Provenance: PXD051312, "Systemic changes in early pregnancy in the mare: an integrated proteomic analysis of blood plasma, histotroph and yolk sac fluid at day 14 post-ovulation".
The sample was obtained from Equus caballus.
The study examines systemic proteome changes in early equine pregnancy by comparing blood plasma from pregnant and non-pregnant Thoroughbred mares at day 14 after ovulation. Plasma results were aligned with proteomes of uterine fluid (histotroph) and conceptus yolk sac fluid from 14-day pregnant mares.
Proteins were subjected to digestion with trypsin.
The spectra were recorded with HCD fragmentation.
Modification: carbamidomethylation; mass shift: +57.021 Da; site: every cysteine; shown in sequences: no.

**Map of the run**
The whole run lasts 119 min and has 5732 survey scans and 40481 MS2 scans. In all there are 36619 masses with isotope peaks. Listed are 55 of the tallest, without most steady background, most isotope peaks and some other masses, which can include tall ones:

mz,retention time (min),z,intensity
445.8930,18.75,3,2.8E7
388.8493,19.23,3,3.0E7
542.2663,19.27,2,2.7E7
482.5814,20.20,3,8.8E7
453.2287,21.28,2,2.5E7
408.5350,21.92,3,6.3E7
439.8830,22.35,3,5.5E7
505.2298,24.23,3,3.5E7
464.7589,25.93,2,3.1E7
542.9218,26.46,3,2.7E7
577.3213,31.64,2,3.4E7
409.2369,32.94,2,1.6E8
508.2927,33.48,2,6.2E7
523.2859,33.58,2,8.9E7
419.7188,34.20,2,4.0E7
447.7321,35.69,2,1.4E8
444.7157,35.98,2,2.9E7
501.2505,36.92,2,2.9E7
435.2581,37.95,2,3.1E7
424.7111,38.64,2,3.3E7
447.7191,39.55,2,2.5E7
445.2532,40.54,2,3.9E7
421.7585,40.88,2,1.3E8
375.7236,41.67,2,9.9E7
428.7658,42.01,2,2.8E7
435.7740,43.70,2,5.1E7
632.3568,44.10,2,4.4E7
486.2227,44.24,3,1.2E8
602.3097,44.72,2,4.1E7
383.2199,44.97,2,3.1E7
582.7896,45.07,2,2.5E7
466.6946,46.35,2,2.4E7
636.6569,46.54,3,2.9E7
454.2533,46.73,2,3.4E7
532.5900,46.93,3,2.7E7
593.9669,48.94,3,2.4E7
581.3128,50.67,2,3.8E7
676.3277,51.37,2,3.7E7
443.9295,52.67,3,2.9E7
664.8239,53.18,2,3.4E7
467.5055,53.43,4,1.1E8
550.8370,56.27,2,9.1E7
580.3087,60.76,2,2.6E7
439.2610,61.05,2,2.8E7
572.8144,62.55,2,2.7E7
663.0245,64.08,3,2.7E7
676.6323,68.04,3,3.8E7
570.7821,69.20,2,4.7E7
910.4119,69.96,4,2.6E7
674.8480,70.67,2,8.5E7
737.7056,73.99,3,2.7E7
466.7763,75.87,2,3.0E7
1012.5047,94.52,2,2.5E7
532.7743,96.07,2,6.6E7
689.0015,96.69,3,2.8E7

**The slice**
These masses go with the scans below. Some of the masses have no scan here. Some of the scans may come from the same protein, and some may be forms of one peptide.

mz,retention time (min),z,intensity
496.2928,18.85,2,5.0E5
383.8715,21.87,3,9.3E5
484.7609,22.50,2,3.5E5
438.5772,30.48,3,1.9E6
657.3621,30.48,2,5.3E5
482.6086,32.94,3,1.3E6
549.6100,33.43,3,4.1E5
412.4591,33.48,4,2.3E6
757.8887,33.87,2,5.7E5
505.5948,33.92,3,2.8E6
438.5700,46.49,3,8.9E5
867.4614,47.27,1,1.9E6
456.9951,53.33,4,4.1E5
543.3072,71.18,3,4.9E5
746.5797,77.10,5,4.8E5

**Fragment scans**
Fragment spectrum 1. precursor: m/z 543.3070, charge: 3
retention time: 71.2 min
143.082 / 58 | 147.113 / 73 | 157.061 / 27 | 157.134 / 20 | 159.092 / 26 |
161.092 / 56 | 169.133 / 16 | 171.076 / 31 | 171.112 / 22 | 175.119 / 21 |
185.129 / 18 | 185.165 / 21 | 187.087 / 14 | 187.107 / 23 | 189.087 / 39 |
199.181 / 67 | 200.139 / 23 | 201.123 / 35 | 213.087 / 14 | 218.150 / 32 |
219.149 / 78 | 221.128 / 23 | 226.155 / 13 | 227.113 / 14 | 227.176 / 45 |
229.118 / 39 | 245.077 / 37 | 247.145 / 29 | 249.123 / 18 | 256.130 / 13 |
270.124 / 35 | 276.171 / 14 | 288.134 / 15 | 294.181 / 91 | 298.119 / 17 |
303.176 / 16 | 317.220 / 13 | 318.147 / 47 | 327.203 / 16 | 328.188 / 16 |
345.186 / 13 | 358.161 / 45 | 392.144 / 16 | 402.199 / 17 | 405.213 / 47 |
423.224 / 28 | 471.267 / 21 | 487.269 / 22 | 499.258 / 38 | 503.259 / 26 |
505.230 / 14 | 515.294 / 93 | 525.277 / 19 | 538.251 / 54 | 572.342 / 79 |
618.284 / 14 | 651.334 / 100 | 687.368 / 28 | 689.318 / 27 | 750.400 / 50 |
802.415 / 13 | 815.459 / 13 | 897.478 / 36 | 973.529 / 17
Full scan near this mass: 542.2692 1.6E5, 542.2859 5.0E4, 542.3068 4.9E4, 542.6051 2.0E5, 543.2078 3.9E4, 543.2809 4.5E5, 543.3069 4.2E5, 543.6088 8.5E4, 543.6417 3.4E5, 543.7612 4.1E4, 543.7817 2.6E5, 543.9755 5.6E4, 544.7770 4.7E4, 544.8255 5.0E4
Candidate: EWLLLSAKDPSAVAK [99%]
Marked peaks: y1+ (147.113), y2+ (218.150), y3+ (317.220), y6+ (572.342), y7+ (687.368), y8+ (815.459), y10+ (973.529), y10++ (487.269), y2-H2O+ (200.139), y2-NH3+ (201.123), b2-H2O+ (298.119), a2+ (288.134), imm W (159.092)
Another precursor seems to contribute: STFVLDEFK, 2+, precursor 543.28. Ions: b2+ (189.087), y2+ (294.181), y3+ (423.224), y4+ (538.251), y5+ (651.334), y6+ (750.400), y7+ (897.478)

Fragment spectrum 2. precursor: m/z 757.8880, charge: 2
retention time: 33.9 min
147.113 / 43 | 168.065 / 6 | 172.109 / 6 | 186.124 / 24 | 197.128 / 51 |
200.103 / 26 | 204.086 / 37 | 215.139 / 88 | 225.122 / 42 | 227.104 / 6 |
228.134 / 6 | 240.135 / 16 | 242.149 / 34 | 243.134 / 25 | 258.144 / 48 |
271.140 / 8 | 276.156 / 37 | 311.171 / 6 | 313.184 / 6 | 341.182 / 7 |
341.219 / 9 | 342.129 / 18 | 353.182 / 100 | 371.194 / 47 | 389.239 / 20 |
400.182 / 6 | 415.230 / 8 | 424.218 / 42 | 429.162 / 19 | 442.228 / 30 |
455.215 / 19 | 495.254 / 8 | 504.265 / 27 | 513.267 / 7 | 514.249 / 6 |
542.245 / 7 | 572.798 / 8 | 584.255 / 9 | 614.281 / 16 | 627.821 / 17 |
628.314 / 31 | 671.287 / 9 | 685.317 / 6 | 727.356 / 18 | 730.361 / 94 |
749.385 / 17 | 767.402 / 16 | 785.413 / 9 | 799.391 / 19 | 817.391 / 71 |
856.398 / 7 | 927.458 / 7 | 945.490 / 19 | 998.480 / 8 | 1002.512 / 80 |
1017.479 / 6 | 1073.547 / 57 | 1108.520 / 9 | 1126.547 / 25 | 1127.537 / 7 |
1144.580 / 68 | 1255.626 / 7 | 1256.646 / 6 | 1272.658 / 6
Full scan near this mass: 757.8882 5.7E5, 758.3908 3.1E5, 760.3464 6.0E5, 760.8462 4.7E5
Candidate: ELQAAGKSPEDIEK [99%]
Marked peaks: y1+ (147.113), y2+ (276.156), y3+ (389.239), y4+ (504.265), y6+ (730.361), y7+ (817.391), y8+ (945.490), y9+ (1002.512), y10+ (1073.547), y11+ (1144.580), y11++ (572.798), y12+ (1272.658), b2+ (243.134), b3+ (371.194), b4+ (442.228), b5+ (513.267), b8+ (785.413), b11+ (1126.547), y2-H2O+ (258.144), y7-H2O+ (799.391), y12-NH3+ (1255.626), y12-H2O++ (627.821), y12-NH3++ (628.314), b2-H2O+ (225.122), b3-H2O+ (353.182), b4-H2O+ (424.218), b5-H2O+ (495.254), b7-NH3++ (341.182), b8-H2O+ (767.402), b11-H2O+ (1108.520), a2+ (215.139), precursor-NH3++ (749.385), internal-QA-CO (172.109), internal-GK (186.124), internal-QA (200.103), internal-PE (227.104), internal-LQ (242.149), internal-QAA (271.140), internal-LQA (313.184), internal-PED (342.129), internal-SPED (429.162), internal-PEDI (455.215), internal-PEDIE (584.255)

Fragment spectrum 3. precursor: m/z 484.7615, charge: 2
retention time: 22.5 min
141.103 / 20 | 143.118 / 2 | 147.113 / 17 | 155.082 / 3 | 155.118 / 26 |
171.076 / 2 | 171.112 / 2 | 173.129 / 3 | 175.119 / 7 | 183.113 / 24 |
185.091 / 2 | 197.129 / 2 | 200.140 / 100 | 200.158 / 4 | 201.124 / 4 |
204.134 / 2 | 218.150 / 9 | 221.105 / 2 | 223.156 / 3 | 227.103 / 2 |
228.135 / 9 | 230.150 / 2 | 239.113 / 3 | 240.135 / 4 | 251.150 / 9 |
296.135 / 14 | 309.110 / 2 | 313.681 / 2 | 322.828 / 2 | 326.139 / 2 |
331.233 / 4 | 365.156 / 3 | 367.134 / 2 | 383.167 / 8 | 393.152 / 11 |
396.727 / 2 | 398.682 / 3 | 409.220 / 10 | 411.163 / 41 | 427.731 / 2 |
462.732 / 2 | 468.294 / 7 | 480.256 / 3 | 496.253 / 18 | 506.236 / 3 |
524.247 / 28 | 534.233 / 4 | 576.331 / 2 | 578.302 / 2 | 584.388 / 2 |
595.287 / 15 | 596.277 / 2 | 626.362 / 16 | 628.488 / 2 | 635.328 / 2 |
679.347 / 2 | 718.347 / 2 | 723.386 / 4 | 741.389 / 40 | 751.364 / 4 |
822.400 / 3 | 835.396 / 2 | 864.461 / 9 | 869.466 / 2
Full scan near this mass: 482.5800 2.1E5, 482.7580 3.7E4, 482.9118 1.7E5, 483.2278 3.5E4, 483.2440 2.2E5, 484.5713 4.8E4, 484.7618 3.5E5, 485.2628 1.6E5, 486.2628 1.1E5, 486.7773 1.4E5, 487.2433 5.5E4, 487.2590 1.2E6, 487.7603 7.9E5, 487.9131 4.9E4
Candidate: NIDGTHIAK [99%]
Marked peaks: y1+ (147.113), y2+ (218.150), y3+ (331.233), y4+ (468.294), y6+ (626.362), y6++ (313.681), y7+ (741.389), b2+ (228.135), y2-NH3+ (201.124), y7-H2O+ (723.386), a2+ (200.140), internal-TH-H2O (221.105), internal-HI-CO (223.156), internal-TH (239.113), internal-HI (251.150), internal-GTH (296.135), internal-GTHI (409.220), internal-DGTH (411.163)

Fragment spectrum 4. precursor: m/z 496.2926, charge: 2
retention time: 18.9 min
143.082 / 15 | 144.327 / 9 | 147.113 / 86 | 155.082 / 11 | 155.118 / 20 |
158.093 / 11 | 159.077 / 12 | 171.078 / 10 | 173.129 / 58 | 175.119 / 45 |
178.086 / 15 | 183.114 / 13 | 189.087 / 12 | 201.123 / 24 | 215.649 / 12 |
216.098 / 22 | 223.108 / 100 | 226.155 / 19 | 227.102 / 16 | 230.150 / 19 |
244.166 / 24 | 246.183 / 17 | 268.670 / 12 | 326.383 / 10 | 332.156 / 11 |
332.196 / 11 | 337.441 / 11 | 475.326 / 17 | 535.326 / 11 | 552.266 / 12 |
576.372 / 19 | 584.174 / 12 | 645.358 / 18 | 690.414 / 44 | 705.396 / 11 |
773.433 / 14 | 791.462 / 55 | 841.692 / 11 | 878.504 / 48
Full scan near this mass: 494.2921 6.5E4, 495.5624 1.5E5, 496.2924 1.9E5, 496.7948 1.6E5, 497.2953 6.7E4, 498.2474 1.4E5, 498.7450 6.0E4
Candidate: LSTNTTKVK [99%]
Marked peaks: y1+ (147.113), y2+ (246.183), y4+ (475.326), y5+ (576.372), y6+ (690.414), y7+ (791.462), y8+ (878.504), b2+ (201.123), b2-H2O+ (183.114), a2+ (173.129), internal-ST-H2O (171.078), internal-ST (189.087), internal-TN (216.098), internal-TK (230.150)

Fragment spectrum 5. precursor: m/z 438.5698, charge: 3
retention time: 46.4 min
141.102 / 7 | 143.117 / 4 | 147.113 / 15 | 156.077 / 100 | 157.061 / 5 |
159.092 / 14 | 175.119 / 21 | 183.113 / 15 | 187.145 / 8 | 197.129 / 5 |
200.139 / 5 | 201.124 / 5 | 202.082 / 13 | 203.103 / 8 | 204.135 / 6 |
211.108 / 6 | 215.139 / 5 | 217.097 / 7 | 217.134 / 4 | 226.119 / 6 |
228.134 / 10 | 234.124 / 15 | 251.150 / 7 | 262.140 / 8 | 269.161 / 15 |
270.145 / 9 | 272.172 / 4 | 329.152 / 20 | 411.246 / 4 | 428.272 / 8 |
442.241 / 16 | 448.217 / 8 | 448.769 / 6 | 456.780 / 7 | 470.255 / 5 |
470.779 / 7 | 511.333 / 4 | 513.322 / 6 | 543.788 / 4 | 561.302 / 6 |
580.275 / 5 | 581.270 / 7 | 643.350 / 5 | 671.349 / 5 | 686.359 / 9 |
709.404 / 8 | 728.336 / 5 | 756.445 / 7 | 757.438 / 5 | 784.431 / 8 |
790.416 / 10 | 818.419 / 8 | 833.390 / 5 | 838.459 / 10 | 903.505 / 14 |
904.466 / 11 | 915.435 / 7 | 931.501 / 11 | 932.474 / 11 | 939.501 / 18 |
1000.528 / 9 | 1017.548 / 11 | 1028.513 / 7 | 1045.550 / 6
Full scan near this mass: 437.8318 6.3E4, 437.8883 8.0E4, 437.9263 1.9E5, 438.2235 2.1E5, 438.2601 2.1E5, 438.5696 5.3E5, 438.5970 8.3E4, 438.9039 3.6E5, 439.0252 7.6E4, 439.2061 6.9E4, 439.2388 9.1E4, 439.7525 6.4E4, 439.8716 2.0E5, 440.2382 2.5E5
Candidate: INFTENRAVLH [99%]
Marked peaks: y1+ (156.077), y2+ (269.161), y6+ (709.404), y7+ (838.459), y8+ (939.501), y8++ (470.255), y9++ (543.788), b2+ (228.134), b9+ (1045.550), y2-H2O+ (251.150), b2-NH3+ (211.108), b9-NH3+ (1028.513), a2+ (200.139), a9+ (1017.548)

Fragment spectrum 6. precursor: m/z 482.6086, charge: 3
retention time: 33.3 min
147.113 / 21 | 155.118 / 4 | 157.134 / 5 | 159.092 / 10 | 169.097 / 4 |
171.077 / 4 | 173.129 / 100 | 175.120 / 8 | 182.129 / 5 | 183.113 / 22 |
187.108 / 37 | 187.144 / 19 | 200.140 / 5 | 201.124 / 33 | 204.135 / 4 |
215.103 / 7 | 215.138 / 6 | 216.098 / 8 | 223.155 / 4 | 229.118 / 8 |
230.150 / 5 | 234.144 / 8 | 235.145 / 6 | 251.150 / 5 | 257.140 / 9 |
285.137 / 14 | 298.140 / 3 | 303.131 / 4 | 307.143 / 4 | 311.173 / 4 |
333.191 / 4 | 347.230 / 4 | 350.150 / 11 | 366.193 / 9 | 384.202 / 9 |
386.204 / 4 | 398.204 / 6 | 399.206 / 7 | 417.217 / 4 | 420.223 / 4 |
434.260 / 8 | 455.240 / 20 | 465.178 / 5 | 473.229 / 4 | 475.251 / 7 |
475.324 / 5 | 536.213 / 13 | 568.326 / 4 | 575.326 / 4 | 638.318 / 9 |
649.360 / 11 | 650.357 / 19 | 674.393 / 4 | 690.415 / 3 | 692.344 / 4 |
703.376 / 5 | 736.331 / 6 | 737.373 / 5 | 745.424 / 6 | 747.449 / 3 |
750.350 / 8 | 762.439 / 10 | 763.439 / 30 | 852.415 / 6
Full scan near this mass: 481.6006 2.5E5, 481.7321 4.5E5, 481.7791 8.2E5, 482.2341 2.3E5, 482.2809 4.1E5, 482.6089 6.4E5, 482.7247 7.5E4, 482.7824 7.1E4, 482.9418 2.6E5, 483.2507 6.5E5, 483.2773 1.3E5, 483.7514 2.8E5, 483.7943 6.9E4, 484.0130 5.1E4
Compared with scan 4, this peptide measures about 454.23 Da heavier. Recurring here: scan 4's y1+, y4+ and y6+.
Candidate: HFVALSTNTTKVK [99%]
Marked peaks: y1+ (147.113), y4+ (475.324), y6+ (690.415), b2+ (285.137), b3+ (384.202), b4+ (455.240), b5+ (568.326), b12++ (650.357), b3-H2O+ (366.193), a2+ (257.140)

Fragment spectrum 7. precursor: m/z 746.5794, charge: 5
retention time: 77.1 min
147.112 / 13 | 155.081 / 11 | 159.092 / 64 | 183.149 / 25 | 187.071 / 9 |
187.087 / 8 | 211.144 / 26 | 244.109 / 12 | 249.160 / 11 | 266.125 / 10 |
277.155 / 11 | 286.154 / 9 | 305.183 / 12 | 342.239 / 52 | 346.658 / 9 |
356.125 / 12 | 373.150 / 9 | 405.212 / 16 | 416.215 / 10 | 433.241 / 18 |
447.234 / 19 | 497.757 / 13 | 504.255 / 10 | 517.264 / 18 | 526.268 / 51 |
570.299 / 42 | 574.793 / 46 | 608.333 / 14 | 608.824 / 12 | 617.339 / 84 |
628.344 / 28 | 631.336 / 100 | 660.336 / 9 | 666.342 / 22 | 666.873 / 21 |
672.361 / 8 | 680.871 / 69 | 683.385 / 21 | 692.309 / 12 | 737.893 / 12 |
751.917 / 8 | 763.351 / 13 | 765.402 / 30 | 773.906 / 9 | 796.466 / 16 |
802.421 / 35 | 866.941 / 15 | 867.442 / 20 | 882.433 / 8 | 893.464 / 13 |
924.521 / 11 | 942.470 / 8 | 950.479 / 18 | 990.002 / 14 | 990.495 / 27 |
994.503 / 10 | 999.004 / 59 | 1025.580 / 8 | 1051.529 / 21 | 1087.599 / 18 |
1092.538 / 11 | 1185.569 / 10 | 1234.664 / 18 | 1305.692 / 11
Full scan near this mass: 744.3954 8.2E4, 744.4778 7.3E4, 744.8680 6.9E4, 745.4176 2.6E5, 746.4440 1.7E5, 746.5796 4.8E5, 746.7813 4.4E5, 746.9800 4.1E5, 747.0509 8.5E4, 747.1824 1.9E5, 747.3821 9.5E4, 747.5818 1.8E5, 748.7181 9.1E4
Candidate: SGIRVDHQTGPIVWGEPGTNGQHAFYQLIHQGTK [99%]
Marked peaks: y1+ (147.112), y3+ (305.183), y4+ (433.241), y5+ (570.299), y6+ (683.385), y7+ (796.466), y8+ (924.521), y9+ (1087.599), y10+ (1234.664), y11+ (1305.692), y17++ (950.479), y18++ (999.004), y18+++ (666.342), b6+ (628.344), b7+ (765.402), b8+ (893.464), b8++ (447.234), b9+ (994.503), b9++ (497.757), b10+ (1051.529), b10++ (526.268), b11++ (574.793), b12++ (631.336), b13++ (680.871), b14++ (773.906), b15++ (802.421), b16++ (866.941), y4-NH3+ (416.215), y10-H2O++ (608.824), y18-H2O++ (990.002), y18-NH3++ (990.495), b10-H2O++ (517.264), b13-NH3++ (672.361), internal-GP (155.081), internal-PI-CO (183.149), internal-GE (187.071), internal-PI (211.144), internal-WG (244.109), internal-HQ (266.125), internal-VW (286.154), internal-WGE (373.150), internal-YQL (405.212), imm W (159.092), b16++ isotope (867.442)

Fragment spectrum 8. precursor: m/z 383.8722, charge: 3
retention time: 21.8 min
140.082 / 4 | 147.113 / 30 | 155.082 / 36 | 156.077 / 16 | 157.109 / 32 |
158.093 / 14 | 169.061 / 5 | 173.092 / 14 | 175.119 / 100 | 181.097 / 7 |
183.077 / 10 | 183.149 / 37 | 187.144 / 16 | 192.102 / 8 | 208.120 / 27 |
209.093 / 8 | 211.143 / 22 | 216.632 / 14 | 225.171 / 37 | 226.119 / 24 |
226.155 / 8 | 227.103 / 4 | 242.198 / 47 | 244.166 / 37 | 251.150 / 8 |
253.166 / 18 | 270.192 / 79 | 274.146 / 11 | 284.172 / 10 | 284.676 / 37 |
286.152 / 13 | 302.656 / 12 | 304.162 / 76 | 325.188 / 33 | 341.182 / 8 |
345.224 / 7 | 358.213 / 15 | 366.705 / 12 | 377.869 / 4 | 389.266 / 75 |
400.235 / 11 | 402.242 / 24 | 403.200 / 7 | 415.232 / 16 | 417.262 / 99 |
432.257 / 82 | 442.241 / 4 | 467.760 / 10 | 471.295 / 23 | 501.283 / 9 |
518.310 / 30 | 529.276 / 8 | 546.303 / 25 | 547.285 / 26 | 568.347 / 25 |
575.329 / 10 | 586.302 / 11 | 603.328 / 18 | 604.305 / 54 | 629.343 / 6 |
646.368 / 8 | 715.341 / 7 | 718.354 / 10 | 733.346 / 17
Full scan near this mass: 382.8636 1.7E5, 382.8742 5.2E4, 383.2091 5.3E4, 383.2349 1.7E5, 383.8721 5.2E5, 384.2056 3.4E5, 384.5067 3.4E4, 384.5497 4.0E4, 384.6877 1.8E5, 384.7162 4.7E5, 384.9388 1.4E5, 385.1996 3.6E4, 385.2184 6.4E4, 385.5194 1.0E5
Candidate: RLFEGDKER [99%]
Marked peaks: y1+ (175.119), y2+ (304.162), y3+ (432.257), y3++ (216.632), y4+ (547.285), y4++ (274.146), y5+ (604.305), y5++ (302.656), y6+ (733.346), b2+ (270.192), b3+ (417.262), b4+ (546.303), b5+ (603.328), b6+ (718.354), y1-H2O+ (157.109), y1-NH3+ (158.093), y2-H2O+ (286.152), y3-NH3+ (415.232), y3-NH3++ (208.120), y6-H2O+ (715.341), b2-NH3+ (253.166), b3-NH3+ (400.235), b4-NH3+ (529.276), b5-NH3+ (586.302), a2+ (242.198), a3+ (389.266), a4+ (518.310), a5+ (575.329), precursor-H2O+++ (377.869)

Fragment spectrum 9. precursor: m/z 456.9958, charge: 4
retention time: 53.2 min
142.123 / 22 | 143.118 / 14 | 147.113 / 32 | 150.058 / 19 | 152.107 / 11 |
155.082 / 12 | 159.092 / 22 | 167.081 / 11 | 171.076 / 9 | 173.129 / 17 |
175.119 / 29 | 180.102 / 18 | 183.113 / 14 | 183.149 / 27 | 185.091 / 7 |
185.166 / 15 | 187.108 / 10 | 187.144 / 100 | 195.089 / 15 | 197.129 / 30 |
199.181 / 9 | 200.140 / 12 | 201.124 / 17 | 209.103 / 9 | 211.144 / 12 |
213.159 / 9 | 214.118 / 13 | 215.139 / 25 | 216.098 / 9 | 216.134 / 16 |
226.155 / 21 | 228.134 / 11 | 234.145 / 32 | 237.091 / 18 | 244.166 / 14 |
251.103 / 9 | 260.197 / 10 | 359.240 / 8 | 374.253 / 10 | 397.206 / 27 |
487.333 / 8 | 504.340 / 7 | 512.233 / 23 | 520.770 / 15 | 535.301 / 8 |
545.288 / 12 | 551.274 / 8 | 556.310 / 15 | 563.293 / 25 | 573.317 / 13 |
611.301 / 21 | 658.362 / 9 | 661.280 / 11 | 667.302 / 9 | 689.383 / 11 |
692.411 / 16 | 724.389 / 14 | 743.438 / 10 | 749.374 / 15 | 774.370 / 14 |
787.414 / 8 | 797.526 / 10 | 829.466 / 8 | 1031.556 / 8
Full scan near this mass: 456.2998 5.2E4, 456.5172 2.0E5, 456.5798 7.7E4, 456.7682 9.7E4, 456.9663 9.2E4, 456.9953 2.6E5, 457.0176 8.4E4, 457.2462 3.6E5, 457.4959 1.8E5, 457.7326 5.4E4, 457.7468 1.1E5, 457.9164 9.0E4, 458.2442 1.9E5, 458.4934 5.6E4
Candidate: LTLNTNHGHILVDYSK [99%]
Marked peaks: y1+ (147.113), y2+ (234.145), y3+ (397.206), y4+ (512.233), y5+ (611.301), y6+ (724.389), y9+ (1031.556), y13++ (749.374), b2+ (215.139), y2-H2O+ (216.134), b2-H2O+ (197.129), b14-H2O++ (787.414), a2+ (187.144)

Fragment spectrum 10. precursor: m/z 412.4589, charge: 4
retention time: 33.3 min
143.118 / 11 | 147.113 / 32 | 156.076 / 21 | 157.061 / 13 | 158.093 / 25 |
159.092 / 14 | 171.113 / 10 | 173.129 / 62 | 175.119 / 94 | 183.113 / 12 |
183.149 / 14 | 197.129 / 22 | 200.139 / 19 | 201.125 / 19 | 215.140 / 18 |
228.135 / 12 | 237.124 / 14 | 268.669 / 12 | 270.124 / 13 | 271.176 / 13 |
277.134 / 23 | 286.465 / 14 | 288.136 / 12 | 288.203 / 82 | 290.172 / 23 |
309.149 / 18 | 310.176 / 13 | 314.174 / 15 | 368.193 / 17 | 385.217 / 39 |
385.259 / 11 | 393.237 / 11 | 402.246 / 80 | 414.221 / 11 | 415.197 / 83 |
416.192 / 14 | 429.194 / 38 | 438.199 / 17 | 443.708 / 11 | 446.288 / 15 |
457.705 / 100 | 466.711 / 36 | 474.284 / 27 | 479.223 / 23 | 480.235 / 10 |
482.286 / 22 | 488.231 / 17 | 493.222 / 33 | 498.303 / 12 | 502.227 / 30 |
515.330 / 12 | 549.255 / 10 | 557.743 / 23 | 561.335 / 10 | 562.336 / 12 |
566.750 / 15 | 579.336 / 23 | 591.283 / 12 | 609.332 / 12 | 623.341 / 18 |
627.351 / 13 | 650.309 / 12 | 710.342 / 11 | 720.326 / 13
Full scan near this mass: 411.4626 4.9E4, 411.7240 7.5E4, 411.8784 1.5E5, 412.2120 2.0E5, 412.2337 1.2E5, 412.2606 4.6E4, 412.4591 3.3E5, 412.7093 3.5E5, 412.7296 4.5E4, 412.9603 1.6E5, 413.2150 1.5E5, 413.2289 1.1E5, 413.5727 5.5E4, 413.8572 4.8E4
Candidate: EWHREHGAELNLR [98%]
Marked peaks: y1+ (175.119), y2+ (288.203), y3+ (402.246), y4+ (515.330), b6++ (438.199), b7++ (466.711), b8++ (502.227), b9++ (566.750), y1-NH3+ (158.093), y2-NH3+ (271.176), y3-NH3+ (385.217), y4-NH3+ (498.303), y5-NH3+ (627.351), y5-NH3++ (314.174), b4-H2O+ (591.283), b5-H2O+ (720.326), b6-H2O++ (429.194), b7-H2O++ (457.705), b8-H2O++ (493.222), b9-H2O++ (557.743), a2+ (288.136), internal-LN-CO (200.139), internal-LN (228.135), internal-REHG (480.235), imm W (159.092)

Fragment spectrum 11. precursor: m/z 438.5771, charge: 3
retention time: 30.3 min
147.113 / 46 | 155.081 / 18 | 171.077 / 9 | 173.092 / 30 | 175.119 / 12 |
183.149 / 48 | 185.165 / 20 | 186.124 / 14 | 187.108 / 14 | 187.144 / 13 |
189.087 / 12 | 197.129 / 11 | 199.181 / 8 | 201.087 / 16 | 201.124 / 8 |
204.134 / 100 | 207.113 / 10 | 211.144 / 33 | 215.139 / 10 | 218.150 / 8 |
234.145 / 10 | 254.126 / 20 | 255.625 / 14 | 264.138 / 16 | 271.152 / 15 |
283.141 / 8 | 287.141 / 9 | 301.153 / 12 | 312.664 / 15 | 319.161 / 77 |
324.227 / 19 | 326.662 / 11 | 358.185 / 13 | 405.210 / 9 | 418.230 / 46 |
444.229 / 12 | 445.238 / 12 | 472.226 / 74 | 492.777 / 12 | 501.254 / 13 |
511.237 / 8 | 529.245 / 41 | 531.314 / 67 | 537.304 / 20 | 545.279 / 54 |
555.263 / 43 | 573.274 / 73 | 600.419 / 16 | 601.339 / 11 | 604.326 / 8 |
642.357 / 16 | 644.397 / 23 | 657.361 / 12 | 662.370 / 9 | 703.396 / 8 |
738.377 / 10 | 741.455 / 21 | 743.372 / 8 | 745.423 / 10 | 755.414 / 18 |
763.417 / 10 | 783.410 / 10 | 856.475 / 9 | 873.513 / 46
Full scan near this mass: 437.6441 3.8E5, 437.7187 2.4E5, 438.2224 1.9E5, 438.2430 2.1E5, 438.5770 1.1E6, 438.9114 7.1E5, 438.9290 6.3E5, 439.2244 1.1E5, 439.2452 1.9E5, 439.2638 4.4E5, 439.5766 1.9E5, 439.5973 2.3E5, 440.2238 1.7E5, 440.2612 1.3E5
Candidate: NRSNTPILVDGK [99%]
Marked peaks: y1+ (147.113), y2+ (204.134), y3+ (319.161), y4+ (418.230), y5+ (531.314), y6+ (644.397), y7+ (741.455), b2+ (271.152), b3+ (358.185), b4+ (472.226), b5+ (573.274), b5++ (287.141), b7+ (783.410), y2-H2O+ (186.124), y2-NH3+ (187.108), y3-H2O+ (301.153), b2-NH3+ (254.126), b5-H2O+ (555.263), b6-H2O++ (326.662), a4+ (444.229), a5+ (545.279), a7+ (755.414), precursor++ (657.361), internal-PI-CO (183.149), internal-PI (211.144), internal-PIL (324.227)

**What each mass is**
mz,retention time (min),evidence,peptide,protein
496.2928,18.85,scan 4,LSTNTTKVK,GPI
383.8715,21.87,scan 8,RLFEGDKER,GPI
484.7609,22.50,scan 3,NIDGTHIAK,GPI
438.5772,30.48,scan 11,NRSNTPILVDGK,GPI
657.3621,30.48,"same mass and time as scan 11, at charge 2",NRSNTPILVDGK,GPI
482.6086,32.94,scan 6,HFVALSTNTTKVK,GPI
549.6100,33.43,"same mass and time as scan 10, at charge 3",EWHREHGAELNLR,GPI
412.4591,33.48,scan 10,EWHREHGAELNLR,GPI
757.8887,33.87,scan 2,ELQAAGKSPEDIEK,GPI
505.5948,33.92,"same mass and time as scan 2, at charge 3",ELQAAGKSPEDIEK,GPI
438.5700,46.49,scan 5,INFTENRAVLH,GPI
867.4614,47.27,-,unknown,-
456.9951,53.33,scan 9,LTLNTNHGHILVDYSK,GPI
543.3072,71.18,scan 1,EWLLLSAKDPSAVAK,GPI
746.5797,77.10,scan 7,SGIRVDHQTGPIVWGEPGTNGQHAFYQLIHQGTK,GPI

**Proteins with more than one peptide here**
- Scans 1, 2, 3, 4, 5, 6, 7, 8, 9, 10 and 11: 11 peptides of Glucose-6-phosphate isomerase (GPI, A0A9L0SXU9). These scans cover residues 103-124, 130-145, 178-188, 193-204, 274-282, 315-342, 455-488 and 536-549 of its 646 residues.